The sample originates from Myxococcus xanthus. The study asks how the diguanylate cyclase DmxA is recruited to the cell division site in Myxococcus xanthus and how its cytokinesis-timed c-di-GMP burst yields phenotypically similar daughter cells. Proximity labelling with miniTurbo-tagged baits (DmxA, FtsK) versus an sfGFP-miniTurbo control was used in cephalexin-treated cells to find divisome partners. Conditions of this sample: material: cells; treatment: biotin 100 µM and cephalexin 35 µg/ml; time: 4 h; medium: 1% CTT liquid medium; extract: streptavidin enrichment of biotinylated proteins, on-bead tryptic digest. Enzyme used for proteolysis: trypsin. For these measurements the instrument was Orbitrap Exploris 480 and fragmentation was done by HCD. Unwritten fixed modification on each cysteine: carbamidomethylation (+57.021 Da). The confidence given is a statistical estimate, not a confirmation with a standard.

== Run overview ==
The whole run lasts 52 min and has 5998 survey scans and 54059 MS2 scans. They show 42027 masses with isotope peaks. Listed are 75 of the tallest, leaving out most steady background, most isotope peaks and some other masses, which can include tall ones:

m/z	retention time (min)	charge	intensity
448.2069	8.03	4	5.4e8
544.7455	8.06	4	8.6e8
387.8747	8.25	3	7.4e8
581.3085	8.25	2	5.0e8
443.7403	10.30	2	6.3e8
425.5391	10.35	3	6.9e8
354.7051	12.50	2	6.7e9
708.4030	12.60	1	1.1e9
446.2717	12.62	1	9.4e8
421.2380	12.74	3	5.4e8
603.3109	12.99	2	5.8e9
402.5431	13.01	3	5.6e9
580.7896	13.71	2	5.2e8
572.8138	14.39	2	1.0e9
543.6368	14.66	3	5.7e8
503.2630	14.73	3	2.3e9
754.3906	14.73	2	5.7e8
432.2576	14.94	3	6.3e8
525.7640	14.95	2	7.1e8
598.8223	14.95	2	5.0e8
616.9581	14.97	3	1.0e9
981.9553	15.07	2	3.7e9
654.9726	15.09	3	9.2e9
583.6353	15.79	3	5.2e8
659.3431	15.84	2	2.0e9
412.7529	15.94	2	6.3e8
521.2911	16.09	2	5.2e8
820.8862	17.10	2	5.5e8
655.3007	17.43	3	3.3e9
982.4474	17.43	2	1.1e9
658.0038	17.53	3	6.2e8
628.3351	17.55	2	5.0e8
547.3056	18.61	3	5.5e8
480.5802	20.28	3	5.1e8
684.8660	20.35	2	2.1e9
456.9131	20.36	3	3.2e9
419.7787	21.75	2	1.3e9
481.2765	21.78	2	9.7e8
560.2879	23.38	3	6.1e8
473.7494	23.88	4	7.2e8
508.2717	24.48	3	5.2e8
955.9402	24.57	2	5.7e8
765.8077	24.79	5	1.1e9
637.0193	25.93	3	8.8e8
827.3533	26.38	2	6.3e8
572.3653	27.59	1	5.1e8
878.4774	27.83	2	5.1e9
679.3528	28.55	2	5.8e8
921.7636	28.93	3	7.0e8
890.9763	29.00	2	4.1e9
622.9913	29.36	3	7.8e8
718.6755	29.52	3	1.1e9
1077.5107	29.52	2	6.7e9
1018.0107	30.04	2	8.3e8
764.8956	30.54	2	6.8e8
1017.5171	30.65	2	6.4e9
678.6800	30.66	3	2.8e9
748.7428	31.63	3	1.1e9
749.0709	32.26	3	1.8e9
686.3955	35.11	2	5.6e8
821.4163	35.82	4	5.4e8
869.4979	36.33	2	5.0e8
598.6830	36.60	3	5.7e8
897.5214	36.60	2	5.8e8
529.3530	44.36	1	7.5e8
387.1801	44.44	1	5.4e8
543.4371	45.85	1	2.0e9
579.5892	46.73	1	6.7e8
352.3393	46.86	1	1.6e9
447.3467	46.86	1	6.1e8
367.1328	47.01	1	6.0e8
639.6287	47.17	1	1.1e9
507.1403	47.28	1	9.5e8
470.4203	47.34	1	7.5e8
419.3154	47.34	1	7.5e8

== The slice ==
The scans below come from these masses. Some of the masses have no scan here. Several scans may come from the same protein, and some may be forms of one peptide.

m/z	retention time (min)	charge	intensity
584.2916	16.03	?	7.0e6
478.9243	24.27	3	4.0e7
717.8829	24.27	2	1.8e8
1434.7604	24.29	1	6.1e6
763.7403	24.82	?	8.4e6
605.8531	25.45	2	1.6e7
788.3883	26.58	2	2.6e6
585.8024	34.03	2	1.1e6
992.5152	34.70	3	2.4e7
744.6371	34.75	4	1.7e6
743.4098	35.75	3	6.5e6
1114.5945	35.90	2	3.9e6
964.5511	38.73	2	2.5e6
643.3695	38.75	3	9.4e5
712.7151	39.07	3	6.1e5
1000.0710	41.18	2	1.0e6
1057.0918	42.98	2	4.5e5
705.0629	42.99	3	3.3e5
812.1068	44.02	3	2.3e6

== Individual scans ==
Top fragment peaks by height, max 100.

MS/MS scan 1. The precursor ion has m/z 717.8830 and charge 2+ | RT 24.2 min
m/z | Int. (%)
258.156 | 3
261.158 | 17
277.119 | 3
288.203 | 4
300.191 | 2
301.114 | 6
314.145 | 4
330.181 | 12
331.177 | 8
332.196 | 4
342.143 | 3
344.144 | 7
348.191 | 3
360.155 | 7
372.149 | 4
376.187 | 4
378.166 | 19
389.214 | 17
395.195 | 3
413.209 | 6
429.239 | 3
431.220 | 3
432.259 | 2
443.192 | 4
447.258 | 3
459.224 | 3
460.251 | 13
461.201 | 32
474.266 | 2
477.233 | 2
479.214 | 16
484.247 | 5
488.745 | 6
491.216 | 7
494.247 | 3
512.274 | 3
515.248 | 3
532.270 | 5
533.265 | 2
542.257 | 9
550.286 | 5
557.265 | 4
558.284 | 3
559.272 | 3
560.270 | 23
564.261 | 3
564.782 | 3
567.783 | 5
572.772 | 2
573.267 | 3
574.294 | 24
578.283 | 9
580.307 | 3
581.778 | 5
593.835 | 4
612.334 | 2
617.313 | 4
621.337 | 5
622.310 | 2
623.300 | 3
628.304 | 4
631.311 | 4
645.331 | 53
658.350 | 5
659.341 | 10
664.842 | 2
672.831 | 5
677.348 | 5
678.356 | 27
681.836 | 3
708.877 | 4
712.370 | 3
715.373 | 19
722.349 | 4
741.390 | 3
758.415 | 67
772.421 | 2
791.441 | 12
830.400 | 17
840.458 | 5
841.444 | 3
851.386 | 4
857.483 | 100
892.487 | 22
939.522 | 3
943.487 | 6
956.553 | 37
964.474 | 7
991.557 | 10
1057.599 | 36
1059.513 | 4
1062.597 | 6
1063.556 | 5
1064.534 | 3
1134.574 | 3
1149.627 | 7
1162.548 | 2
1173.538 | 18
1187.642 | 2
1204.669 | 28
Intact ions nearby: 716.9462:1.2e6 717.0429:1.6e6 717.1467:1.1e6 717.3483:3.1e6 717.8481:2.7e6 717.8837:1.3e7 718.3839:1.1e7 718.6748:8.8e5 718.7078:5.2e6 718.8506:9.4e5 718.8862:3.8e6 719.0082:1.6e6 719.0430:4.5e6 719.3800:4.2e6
Marked peaks:
261.158	y2
332.196	y3
389.214	y4
460.251	y5
574.294	y6
645.331	y7
758.415	y8
857.483	y9
956.553	y10
1057.599	y11
1204.669	y12
378.166	b3
479.214	b4
578.283	b5
677.348	b6
557.265	y6-NH3
628.304	y7-NH3
741.390	y8-NH3
840.458	y9-NH3
939.522	y10-NH3
1187.642	y12-NH3
593.835	y12-H2O++
658.350	y13-H2O++
360.155	b3-H2O
461.201	b4-H2O
560.270	b5-H2O
659.341	b6-H2O
772.421	b7-H2O
550.286	a5
708.877	prec-H2O++
277.119	int(EF)
300.191	int(TVV)
314.145	int(ANAG)
330.181	int(FTV-H2O)
348.191	int(FTV)
447.258	int(FTVV)
477.233	int(EFTV)
Putative peptide: TEFTVVLANAGANK (prob. 99%)
Another precursor seems to contribute: RTPEKDNYSAVTIGFGEIR/3 at m/z 718.37, with b2 258.156, y2 288.203, y4 474.266, y5 621.337, y6 678.356, y7 791.441, y8 892.487, y9 991.557, y10 1062.597, y11 1149.627, b10 1162.548

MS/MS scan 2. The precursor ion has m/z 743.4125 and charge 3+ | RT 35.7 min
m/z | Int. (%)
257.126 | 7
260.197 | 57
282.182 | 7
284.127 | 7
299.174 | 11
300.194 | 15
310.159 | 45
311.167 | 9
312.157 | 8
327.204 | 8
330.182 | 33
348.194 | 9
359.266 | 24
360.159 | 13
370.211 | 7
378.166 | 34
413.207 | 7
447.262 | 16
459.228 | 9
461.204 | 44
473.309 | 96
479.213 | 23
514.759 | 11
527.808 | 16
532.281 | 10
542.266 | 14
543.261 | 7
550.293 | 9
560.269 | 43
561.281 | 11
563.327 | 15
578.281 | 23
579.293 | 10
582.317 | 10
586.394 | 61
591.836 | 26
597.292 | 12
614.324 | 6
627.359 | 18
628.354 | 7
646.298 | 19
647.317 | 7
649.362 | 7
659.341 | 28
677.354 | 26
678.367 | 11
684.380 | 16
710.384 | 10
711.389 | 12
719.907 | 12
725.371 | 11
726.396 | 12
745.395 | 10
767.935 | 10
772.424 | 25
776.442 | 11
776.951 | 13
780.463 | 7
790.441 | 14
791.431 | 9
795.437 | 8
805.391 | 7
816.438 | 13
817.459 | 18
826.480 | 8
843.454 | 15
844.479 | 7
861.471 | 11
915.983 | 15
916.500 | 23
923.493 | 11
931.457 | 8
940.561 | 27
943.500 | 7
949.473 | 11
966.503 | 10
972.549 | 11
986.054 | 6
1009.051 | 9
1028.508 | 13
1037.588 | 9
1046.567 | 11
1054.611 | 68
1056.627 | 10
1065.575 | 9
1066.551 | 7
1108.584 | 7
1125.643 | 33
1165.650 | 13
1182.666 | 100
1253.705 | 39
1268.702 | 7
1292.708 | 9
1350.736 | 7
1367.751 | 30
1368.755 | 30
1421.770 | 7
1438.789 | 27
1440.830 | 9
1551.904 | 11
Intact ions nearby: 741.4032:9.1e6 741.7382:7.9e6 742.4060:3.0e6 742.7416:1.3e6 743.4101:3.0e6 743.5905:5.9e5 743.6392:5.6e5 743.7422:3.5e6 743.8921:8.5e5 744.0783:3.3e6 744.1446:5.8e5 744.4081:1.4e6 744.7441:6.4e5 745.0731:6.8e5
Against scan 1, the neutral mass is about 793.46 Da heavier. The peaks in common include scan 1's b3, b4, b5 and b6. Shifted by that mass: that scan's y2 to 1054.611 (y7 here), y3 to 1125.643 (y8 here), y4 to 1182.666 (y9 here), y5 to 1253.705 (y10 here), y6 to 1367.751 (y11 here).
Marked peaks:
260.197	y2
359.266	y3
473.309	y4
586.394	y5
940.561	y6
1054.611	y7
527.808	y7++
1125.643	y8
563.327	y8++
1182.666	y9
591.836	y9++
1253.705	y10
627.359	y10++
1367.751	y11
684.380	y11++
1438.789	y12
719.907	y12++
776.442	y13++
378.166	b3
479.213	b4
578.281	b5
677.354	b6
790.441	b7
861.471	b8
1046.567	b10
1037.588	y7-NH3
1165.650	y9-NH3
1350.736	y11-NH3
1421.770	y12-NH3
711.389	y12-NH3++
767.935	y13-NH3++
817.459	y14-NH3++
360.159	b3-H2O
461.204	b4-H2O
560.269	b5-H2O
659.341	b6-H2O
772.424	b7-H2O
843.454	b8-H2O
257.126	int(ANA)
282.182	int(TVV-H2O)
299.174	int(LAN)
300.194	int(TVV)
327.204	int(INV)
330.182	int(FTV-H2O)
348.194	int(FTV)
370.211	int(LANA)
447.262	int(FTVV)
1368.755	y11 13C
Putative peptide: TEFTVVLANAGANK(bio)INVIK (prob. 90%)

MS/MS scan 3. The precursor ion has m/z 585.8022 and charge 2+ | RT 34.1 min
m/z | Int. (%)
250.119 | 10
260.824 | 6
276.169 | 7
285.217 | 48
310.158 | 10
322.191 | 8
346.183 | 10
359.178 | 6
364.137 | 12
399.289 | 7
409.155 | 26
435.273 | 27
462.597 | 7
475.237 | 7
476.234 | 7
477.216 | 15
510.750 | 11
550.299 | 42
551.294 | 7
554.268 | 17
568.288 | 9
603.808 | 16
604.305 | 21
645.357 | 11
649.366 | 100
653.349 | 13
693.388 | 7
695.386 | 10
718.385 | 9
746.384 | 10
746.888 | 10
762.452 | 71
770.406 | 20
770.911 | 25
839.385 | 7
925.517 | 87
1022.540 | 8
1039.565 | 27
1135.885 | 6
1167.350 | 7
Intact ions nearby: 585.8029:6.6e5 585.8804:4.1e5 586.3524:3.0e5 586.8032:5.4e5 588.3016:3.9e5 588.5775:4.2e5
Marked peaks:
322.191	y2
435.273	y3
550.299	y4
649.366	y5
762.452	y6
925.517	y7
1039.565	y8
409.155	b3
1022.540	y8-NH3
Putative peptide: MNYIVDLFR (prob. 99%)

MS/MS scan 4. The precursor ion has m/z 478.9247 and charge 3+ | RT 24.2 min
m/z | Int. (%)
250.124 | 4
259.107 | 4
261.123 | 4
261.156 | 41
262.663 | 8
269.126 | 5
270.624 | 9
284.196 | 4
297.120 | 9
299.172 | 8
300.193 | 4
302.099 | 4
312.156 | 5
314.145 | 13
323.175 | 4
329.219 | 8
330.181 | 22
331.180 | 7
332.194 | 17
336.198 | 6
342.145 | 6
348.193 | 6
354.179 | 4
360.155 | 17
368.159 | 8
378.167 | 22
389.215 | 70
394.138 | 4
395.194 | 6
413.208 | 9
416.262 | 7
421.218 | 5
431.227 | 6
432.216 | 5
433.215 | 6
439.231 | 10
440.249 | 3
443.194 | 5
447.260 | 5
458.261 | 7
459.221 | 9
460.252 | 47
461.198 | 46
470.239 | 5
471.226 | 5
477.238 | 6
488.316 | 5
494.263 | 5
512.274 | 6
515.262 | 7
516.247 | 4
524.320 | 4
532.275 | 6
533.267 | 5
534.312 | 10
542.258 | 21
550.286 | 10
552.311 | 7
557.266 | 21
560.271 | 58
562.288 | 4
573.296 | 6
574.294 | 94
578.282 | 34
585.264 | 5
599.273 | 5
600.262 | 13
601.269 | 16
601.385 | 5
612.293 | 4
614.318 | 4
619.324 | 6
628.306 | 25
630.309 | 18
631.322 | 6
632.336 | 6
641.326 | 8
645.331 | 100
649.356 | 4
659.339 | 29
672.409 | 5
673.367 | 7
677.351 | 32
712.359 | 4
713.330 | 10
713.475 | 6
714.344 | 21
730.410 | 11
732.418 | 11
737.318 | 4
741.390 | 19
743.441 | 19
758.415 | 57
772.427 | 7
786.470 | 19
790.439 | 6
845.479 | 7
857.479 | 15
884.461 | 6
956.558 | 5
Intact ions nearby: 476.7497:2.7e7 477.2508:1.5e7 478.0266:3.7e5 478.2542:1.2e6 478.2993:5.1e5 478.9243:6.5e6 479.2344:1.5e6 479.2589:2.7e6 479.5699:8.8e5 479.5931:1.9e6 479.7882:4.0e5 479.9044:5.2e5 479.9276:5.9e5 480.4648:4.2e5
Same neutral mass as scan 1, at another charge and at about the same time. The peaks in common include that scan's y3, y4, y5, y6, y7, y8, y9 and y10.
Marked peaks:
261.156	y2
332.194	y3
389.215	y4
460.252	y5
574.294	y6
645.331	y7
758.415	y8
857.479	y9
956.558	y10
378.167	b3
578.282	b5
677.351	b6
790.439	b7
557.266	y6-NH3
628.306	y7-NH3
741.390	y8-NH3
360.155	b3-H2O
560.271	b5-H2O
659.339	b6-H2O
772.427	b7-H2O
550.286	a5
649.356	a6
284.196	int(VLA)
299.172	int(LAN)
300.193	int(TVV)
314.145	int(ANAG)
330.181	int(FTV-H2O)
348.193	int(FTV)
447.260	int(FTVV)
477.238	int(EFTV)
Putative peptide: TEFTVVLANAGANK (prob. 99%)

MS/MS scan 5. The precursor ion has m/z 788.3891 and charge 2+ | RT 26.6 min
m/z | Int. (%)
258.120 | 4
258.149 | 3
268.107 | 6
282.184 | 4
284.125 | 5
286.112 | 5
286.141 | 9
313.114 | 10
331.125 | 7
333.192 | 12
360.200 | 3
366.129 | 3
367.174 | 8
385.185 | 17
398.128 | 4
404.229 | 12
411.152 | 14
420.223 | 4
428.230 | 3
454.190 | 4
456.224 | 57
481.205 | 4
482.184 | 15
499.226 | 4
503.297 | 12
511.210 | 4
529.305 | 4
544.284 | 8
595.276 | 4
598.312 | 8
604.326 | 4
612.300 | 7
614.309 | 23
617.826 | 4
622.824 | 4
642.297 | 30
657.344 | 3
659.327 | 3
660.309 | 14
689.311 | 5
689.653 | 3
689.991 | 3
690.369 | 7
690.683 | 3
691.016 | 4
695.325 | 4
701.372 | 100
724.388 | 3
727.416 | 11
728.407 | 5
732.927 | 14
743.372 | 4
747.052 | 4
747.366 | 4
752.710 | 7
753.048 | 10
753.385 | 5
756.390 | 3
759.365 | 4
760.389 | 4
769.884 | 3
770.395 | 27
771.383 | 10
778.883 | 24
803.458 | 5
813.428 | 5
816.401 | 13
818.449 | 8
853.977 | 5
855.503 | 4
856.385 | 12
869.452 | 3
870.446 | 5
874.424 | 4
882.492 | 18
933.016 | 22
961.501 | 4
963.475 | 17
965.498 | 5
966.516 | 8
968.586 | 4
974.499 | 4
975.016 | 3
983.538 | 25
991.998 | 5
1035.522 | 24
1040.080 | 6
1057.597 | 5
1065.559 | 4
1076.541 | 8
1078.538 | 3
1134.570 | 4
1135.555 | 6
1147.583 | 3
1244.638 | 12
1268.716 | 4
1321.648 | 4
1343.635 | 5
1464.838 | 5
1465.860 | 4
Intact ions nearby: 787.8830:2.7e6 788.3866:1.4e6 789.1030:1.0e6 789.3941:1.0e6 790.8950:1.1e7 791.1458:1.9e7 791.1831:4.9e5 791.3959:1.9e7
Marked peaks:
360.200	y3
604.326	y5
701.372	y6
816.401	y7
963.475	y8
1076.541	y9
1147.583	y10
1244.638	y11
622.824	y11++
331.125	b3
612.300	b6
759.365	b7
614.309	y11-NH3++
313.114	b3-H2O
411.152	b4-NH3
481.205	b5-H2O
482.184	b5-NH3
595.276	b6-NH3
856.385	b8-H2O
778.883	prec-H2O++
284.125	int(DPA)
Putative peptide: QSDPALFDPPFGQR at M+1 (prob. 99%)

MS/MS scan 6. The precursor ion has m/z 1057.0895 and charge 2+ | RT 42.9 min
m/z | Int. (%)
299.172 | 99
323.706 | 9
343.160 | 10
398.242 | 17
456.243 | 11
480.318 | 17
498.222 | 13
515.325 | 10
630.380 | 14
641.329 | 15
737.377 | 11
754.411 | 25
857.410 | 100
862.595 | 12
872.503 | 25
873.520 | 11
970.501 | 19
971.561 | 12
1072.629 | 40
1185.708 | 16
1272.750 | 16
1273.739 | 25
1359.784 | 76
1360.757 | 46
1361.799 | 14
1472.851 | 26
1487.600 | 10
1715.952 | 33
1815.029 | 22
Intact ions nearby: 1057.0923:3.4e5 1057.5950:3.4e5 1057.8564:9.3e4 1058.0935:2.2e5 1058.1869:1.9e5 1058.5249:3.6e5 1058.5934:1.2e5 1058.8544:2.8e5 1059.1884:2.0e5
Marked peaks:
630.380	y6
872.503	y8
971.561	y9
1072.629	y10
1185.708	y11
1272.750	y12
1359.784	y13
1472.851	y14
1715.952	y16
1815.029	y17
299.172	b3
398.242	b4
641.329	b6
754.411	b7
737.377	b7-NH3
343.160	int(VDQ)
456.243	int(IVDQ)
Putative peptide: NAIVDQLSSLTVLEAAELVK (prob. 99%)

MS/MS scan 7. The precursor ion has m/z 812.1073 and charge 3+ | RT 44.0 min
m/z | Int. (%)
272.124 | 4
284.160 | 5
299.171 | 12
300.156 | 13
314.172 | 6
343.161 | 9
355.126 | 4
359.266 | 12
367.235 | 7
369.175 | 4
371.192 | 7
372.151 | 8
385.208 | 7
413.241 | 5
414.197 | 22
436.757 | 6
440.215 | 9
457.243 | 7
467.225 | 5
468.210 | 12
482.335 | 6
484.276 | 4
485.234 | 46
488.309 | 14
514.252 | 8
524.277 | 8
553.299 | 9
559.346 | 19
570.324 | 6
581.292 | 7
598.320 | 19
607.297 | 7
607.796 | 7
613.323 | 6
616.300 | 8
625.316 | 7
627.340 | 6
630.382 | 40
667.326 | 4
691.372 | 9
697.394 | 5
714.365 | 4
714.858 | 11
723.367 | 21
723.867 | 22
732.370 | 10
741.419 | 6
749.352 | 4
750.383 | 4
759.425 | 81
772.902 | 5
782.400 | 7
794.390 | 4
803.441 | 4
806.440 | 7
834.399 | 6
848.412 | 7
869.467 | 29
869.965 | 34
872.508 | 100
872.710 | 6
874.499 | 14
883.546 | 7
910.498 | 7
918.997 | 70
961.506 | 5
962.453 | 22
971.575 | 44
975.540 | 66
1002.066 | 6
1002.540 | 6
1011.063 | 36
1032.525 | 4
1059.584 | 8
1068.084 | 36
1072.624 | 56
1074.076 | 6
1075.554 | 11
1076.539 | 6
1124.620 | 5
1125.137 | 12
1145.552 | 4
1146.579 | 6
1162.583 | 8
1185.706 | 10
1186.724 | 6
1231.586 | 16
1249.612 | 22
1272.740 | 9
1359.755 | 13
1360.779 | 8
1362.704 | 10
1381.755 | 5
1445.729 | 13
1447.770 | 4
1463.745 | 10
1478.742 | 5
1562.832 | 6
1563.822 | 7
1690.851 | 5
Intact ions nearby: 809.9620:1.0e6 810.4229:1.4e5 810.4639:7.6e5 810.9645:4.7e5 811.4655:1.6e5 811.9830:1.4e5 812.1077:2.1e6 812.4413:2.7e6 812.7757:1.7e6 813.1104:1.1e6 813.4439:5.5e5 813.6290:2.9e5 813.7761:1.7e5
Compared with scan 6, this peptide measures about 321.14 Da heavier. Shared peaks include scan 6's y6, y8, y9, y10, y11, y12 and y13. Moved by the same mass: that scan's b6 to 962.453 (b9 here), b7 to 1075.554 (b10 here).
Marked peaks:
359.266	y3
488.309	y4
559.346	y5
630.382	y6
759.425	y7
872.508	y8
436.757	y8++
971.575	y9
1072.624	y10
1185.706	y11
1272.740	y12
1359.755	y13
869.467	y16++
918.997	y17++
975.540	y18++
1011.063	y19++
1068.084	y20++
1124.620	y21++
300.156	b3
414.197	b4
485.234	b5
598.320	b6
697.394	b7
834.399	b8
962.453	b9
1075.554	b10
1162.583	b11
1249.612	b12
1362.704	b13
1463.745	b14
1562.832	b15
741.419	y7-H2O
910.498	y17-NH3++
1002.066	y19-H2O++
1002.540	y19-NH3++
1059.584	y20-NH3++
467.225	b5-H2O
468.210	b5-NH3
581.292	b6-NH3
1145.552	b11-NH3
1231.586	b12-H2O
1445.729	b14-H2O
457.243	a5
570.324	a6
806.440	prec-NH3+++
272.124	int(EAA)
299.171	int(LNA)
314.172	int(LEA)
343.161	int(DLN)
385.208	int(LEAA)
413.241	int(VLEA)
869.965	y16++ 13C
1563.822	b15 13C
Putative peptide: ADLNAIVDQLSSLTVLEAAELVK + a sodium ion in place of a proton (+21.982 Da) (site open) (prob. 90%)

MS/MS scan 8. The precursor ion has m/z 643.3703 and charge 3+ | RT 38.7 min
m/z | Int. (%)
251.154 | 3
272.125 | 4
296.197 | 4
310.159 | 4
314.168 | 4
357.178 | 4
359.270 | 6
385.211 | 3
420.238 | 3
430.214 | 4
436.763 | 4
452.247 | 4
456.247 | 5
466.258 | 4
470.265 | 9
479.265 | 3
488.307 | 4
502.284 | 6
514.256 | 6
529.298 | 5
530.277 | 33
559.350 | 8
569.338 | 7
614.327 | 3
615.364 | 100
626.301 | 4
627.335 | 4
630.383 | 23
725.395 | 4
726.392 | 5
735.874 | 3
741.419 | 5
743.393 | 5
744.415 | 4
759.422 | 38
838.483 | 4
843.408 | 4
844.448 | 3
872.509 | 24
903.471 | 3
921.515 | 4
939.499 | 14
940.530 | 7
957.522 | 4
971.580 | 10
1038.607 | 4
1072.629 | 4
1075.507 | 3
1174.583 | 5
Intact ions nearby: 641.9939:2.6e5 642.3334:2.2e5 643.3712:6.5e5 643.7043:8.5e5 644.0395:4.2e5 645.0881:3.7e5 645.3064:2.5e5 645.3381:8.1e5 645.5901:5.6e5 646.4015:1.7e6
Against scan 6, this peptide measures about 185.08 Da lighter. Shared peaks include that scan's y6, y8, y9 and y10. Moved by the same mass: scan 6's b6 to 456.247 (b4 here), b7 to 569.338 (b5 here).
Marked peaks:
359.270	y3
488.307	y4
559.350	y5
630.383	y6
759.422	y7
872.509	y8
436.763	y8++
971.580	y9
1072.629	y10
456.247	b4
569.338	b5
743.393	b7
957.522	b9
741.419	y7-H2O
725.395	b7-H2O
838.483	b8-H2O
939.499	b9-H2O
272.125	int(EAA)
357.178	int(DQL)
385.211	int(LEAA)
Putative peptide: IVDQLSSLTVLEAAELVK (prob. 99%)

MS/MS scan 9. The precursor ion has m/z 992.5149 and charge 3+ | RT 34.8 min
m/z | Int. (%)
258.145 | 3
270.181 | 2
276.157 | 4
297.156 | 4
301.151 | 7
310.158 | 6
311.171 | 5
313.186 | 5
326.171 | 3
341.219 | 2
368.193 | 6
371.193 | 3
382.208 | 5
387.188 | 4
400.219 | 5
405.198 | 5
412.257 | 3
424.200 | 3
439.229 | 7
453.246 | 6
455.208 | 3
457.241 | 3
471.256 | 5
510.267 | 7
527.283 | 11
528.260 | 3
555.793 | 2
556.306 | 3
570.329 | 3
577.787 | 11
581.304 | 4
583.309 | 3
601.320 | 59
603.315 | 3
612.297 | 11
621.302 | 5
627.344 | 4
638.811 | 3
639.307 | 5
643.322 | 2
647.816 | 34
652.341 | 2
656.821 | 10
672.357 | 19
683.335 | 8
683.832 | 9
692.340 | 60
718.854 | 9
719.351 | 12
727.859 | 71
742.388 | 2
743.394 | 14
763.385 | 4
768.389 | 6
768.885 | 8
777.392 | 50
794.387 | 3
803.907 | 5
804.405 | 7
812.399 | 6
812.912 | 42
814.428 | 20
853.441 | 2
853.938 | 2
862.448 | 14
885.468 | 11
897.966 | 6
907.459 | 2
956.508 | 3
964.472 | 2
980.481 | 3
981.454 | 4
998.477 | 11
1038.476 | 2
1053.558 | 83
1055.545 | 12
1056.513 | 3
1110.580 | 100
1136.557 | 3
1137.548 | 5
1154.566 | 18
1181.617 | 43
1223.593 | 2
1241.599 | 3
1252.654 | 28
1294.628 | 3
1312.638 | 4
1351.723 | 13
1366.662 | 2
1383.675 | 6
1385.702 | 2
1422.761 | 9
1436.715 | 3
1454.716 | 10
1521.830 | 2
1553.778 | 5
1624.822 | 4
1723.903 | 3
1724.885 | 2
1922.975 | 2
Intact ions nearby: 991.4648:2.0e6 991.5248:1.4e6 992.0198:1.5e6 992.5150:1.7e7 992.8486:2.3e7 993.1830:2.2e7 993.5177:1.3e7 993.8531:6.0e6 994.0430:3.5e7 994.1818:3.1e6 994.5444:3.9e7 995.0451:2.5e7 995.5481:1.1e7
Marked peaks: nothing assigned
Putative peptide: unassigned

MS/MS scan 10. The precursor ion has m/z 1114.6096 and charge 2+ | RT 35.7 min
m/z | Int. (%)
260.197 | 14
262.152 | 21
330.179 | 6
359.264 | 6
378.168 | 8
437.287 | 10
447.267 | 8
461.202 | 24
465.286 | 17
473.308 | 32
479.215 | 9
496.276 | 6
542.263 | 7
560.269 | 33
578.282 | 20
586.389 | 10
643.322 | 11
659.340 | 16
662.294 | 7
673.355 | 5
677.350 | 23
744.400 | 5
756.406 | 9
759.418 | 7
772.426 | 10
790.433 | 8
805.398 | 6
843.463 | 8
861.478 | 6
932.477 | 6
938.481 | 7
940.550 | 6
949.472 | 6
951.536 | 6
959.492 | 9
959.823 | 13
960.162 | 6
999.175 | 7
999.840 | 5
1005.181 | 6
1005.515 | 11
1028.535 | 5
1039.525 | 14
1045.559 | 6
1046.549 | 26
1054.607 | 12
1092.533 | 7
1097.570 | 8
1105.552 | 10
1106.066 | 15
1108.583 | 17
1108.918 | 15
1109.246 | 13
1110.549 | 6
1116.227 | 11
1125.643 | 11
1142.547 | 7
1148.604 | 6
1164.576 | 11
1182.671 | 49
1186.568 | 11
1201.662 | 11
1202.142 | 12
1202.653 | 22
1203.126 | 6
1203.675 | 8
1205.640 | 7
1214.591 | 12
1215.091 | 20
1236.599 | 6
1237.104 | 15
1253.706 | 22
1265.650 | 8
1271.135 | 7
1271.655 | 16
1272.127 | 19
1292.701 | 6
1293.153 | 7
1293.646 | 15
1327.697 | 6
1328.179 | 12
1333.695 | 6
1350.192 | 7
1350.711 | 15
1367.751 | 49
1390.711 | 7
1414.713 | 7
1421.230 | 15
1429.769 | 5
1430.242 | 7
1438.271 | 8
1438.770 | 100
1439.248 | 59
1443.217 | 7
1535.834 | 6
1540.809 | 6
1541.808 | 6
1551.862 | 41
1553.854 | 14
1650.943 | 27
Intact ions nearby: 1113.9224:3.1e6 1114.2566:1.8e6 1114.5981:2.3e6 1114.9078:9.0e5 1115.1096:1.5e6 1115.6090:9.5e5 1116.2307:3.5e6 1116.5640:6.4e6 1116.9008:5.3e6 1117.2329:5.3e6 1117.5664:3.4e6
Same neutral mass as scan 2, at another charge and at about the same time. Shared peaks include that scan's y5, y6, y7, y8, y9, y10, y11 and y12.
Marked peaks:
260.197	y2
359.264	y3
473.308	y4
586.389	y5
940.550	y6
1054.607	y7
1125.643	y8
1182.671	y9
1253.706	y10
1367.751	y11
1438.770	y12
1551.862	y13
1650.943	y14
378.168	b3
479.215	b4
578.282	b5
677.350	b6
790.433	b7
861.478	b8
1046.549	b10
1350.711	y11-NH3
461.202	b4-H2O
560.269	b5-H2O
659.340	b6-H2O
772.426	b7-H2O
843.463	b8-H2O
1028.535	b10-H2O
Putative peptide: TEFTVVLANAGANK(bio)INVIK (prob. 90%)

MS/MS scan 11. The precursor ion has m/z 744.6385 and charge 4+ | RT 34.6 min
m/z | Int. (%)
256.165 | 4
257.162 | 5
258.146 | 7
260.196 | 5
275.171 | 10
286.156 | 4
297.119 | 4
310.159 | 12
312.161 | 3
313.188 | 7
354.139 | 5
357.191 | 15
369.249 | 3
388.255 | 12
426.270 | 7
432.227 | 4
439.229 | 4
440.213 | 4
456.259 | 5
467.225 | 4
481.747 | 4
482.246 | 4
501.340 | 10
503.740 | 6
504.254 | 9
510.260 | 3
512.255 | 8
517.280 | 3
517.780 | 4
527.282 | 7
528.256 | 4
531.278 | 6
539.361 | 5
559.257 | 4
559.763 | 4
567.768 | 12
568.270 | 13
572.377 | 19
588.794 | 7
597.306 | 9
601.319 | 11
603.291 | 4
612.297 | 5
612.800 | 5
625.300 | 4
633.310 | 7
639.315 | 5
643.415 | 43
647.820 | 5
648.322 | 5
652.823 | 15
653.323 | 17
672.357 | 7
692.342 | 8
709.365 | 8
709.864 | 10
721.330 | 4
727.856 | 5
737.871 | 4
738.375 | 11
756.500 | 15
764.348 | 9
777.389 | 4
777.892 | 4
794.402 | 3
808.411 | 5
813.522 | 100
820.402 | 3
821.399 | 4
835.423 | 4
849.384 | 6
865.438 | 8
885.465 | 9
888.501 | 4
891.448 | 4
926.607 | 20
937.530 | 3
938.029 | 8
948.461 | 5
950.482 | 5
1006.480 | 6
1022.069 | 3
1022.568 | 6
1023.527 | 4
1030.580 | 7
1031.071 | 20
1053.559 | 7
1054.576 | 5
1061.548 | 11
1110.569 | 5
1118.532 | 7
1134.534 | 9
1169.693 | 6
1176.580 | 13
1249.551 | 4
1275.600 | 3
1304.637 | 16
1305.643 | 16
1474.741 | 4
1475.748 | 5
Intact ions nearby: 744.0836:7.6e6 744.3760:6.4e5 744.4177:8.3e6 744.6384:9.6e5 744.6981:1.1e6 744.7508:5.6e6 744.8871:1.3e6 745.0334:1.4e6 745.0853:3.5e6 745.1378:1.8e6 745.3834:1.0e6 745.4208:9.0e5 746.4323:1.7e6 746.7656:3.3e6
Marked peaks:
601.319	y5
672.357	y6
885.465	y9
1053.559	y11
527.282	y11++
1110.569	y12
528.256	b7++
692.342	b11++
727.856	b12++
777.389	b13++
258.146	y2-H2O
440.213	b4-H2O
612.297	b9-H2O++
647.820	b10-H2O++
612.800	b9-H2O++ 13C
648.322	b10-H2O++ 13C
777.892	b13++ 13C
Putative peptide: QLESK(bio)WGVSAAAVAVAAGPAAAAAPVEEK (prob. 30%)

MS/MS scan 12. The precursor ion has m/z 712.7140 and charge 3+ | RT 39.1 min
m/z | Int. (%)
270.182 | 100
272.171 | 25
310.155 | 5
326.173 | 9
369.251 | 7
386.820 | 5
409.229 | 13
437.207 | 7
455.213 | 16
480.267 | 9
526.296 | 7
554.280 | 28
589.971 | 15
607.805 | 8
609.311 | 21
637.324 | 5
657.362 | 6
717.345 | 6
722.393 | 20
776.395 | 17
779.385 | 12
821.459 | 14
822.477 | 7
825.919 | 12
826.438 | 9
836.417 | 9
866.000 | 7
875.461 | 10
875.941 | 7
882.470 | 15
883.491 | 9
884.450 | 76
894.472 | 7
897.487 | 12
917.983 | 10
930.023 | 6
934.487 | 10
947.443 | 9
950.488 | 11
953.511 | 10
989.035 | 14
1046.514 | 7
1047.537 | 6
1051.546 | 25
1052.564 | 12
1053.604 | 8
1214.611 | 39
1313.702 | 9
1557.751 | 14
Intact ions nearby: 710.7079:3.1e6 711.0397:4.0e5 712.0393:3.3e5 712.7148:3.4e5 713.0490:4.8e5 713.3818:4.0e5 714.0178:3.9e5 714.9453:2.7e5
Marked peaks:
272.171	y2
409.229	y3
480.267	y4
609.311	y5
722.393	y6
821.459	y7
950.488	y8
1051.546	y9
1214.611	y10
607.805	y10++
1313.702	y11
1557.751	y13
779.385	y13++
884.450	y15++
270.182	b3
369.251	b4
875.941	y15-NH3++
326.173	int(PLD)
455.213	int(PLDE)
554.280	int(PLDEV)
717.345	int(PLDEVY)
Putative peptide: GVLVPLDEVYTEVLEAHPR (prob. 99%)

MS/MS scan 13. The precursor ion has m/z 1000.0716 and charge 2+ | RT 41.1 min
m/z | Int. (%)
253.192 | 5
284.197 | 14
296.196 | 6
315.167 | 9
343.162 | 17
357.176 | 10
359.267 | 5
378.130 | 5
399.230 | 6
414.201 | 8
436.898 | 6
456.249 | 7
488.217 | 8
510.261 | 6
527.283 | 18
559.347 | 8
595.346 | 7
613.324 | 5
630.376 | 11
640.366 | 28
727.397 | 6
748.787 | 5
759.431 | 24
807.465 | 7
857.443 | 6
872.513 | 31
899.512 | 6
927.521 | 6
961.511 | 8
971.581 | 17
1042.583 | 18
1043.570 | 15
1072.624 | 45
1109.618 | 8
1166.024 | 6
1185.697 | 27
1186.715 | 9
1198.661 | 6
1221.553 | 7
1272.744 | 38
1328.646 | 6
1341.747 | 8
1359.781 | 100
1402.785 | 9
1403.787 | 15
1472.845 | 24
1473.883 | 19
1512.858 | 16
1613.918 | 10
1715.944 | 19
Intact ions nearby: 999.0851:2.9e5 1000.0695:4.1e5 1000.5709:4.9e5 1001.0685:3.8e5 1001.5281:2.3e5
Relative to scan 8, the neutral mass is about 71.04 Da heavier. Shared peaks include scan 8's y3, y5, y6, y7, y8, y9 and y10. Moved by the same mass: scan 8's b4 to 527.283 (b5 here), b5 to 640.366 (b6 here).
Marked peaks:
359.267	y3
559.347	y5
630.376	y6
759.431	y7
872.513	y8
971.581	y9
1072.624	y10
1185.697	y11
1272.744	y12
1359.781	y13
1472.845	y14
1715.944	y16
284.197	b3
399.230	b4
527.283	b5
640.366	b6
727.397	b7
927.521	b9
1341.747	y13-H2O
899.512	y17-NH3++
510.261	b5-NH3
1109.618	b11-H2O
343.162	int(VDQ)
357.176	int(DQL)
456.249	int(IVDQ)
Putative peptide: AIVDQLSSLTVLEAAELVK (prob. 99%)

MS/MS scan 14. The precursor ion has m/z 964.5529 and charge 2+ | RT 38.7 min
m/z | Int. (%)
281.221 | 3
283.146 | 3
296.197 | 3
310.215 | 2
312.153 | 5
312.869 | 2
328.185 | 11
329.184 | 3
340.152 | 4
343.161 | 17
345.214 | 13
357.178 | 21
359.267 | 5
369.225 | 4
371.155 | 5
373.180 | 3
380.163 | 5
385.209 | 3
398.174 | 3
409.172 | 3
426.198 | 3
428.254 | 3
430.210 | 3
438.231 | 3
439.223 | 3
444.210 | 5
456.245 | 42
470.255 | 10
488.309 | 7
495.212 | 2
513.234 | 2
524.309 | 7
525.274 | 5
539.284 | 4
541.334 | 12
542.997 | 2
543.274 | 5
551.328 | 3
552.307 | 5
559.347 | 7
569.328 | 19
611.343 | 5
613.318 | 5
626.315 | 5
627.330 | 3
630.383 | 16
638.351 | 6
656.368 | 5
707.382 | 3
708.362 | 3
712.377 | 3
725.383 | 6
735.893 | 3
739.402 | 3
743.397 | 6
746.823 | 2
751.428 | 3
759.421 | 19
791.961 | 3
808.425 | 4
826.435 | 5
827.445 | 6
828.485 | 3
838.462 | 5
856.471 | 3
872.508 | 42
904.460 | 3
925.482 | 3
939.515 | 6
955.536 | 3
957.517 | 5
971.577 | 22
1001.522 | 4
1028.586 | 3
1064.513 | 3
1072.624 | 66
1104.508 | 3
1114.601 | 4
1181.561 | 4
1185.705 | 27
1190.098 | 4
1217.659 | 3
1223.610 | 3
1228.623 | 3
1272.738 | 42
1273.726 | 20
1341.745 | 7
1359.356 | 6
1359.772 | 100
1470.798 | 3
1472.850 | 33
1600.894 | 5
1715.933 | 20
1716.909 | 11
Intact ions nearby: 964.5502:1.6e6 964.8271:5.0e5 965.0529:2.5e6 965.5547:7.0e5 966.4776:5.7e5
Same neutral mass as scan 8, in a different charge state and at about the same time. Shared peaks include scan 8's y3, y4, y5, y6, y7, y8, y9 and y10.
Marked peaks:
359.267	y3
488.309	y4
559.347	y5
630.383	y6
759.421	y7
872.508	y8
971.577	y9
1072.624	y10
1185.705	y11
1272.738	y12
1359.772	y13
1472.850	y14
1600.894	y15
1715.933	y16
328.185	b3
456.245	b4
569.328	b5
656.368	b6
743.397	b7
856.471	b8
957.517	b9
541.334	y5-H2O
1341.745	y13-H2O
791.961	y15-H2O++
438.231	b4-H2O
439.223	b4-NH3
551.328	b5-H2O
552.307	b5-NH3
638.351	b6-H2O
725.383	b7-H2O
838.462	b8-H2O
939.515	b9-H2O
828.485	a8
955.536	prec-H2O++
329.184	int(QLS)
343.161	int(VDQ)
357.178	int(DQL)
385.209	int(LEAA)
444.210	int(DQLS)
Putative peptide: IVDQLSSLTVLEAAELVK (prob. 99%)

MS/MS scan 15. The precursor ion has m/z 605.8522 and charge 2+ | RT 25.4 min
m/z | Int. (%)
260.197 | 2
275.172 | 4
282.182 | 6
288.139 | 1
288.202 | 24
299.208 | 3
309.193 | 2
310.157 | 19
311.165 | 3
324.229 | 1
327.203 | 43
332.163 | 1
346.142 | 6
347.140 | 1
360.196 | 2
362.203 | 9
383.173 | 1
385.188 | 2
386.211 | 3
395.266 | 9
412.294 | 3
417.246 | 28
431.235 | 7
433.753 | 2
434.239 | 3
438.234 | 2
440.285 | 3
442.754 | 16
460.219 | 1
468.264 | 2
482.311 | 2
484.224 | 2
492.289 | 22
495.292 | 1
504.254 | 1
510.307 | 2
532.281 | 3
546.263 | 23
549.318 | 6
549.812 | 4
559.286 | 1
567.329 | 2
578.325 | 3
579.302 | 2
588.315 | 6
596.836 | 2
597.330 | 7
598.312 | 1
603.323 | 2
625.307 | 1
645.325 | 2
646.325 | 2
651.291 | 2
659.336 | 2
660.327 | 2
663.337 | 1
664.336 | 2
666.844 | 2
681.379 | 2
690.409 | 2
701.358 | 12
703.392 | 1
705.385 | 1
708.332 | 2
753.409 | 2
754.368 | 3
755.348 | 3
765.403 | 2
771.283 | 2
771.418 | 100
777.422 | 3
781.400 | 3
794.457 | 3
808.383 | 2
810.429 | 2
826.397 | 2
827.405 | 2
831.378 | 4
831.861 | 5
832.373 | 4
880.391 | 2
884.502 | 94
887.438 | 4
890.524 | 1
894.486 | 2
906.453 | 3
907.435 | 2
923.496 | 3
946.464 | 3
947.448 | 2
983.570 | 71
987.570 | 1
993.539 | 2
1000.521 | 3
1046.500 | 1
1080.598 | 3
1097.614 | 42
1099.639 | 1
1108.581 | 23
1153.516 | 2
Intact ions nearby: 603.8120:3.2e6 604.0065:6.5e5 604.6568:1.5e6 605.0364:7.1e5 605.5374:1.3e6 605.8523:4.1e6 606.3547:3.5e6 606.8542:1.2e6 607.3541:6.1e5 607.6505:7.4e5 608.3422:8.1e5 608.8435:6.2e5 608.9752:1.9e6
Marked peaks:
288.202	y2
417.246	y3
771.418	y4
386.211	y4++
884.502	y5
442.754	y5++
983.570	y6
492.289	y6++
1097.614	y7
327.203	b3
440.285	b4
794.457	b5
923.496	b6
753.409	y4-H2O
433.753	y5-H2O++
434.239	y5-NH3++
309.193	b3-H2O
299.208	a3
412.294	a4
468.264	int(IK(bio))
484.224	int(K(bio)E)
567.329	int(VIK(bio))
681.379	int(NVIK(bio))
Putative peptide: INVIK(bio)EIR (prob. 90%)

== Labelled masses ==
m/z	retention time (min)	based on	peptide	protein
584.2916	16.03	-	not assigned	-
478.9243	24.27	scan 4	TEFTVVLANAGANK	rplL
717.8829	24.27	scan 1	TEFTVVLANAGANK	rplL
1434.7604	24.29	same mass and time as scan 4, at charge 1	TEFTVVLANAGANK	rplL
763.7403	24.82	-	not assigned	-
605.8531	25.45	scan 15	INVIK(bio)EIR	rplL
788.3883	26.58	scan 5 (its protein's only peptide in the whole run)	QSDPALFDPPFGQR at M+1	Uncharacterized protein (A0AAE6FWZ5) (rests on one peptide)
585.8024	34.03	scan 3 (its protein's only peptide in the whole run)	MNYIVDLFR	Uncharacterized protein (A0AAE6FWZ5) (rests on one peptide)
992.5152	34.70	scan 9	not assigned	-
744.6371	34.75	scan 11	QLESK(bio)WGVSAAAVAVAAGPAAAAAPVEEK (only a guess)	rplL, if the peptide is right
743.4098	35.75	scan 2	TEFTVVLANAGANK(bio)INVIK	rplL
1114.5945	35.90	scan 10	TEFTVVLANAGANK(bio)INVIK	rplL
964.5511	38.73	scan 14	IVDQLSSLTVLEAAELVK	rplL
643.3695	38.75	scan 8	IVDQLSSLTVLEAAELVK	rplL
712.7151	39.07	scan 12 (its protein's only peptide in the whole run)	GVLVPLDEVYTEVLEAHPR	Uncharacterized protein (Q1DG92) (rests on one peptide)
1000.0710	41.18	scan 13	AIVDQLSSLTVLEAAELVK	rplL
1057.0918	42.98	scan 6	NAIVDQLSSLTVLEAAELVK	rplL
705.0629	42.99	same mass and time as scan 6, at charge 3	NAIVDQLSSLTVLEAAELVK	rplL
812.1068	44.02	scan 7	ADLNAIVDQLSSLTVLEAAELVK + a sodium ion in place of a proton (+21.982 Da) (site open)	rplL

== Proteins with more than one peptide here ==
- Scans 1, 2, 4, 6, 7, 8, 10, 13, 14 and 15: 7 peptides of Large ribosomal subunit protein bL12 (rplL, Q1D7U4). These scans cover residues 2-24 and 54-75 of its 122 residues. Scan 11 may belong here too.
- Scans 3 and 5: 2 peptides of Uncharacterized protein (BHS09_07740, A0AAE6FWZ5). These scans cover residues 417-425 and 428-441 of its 454 residues.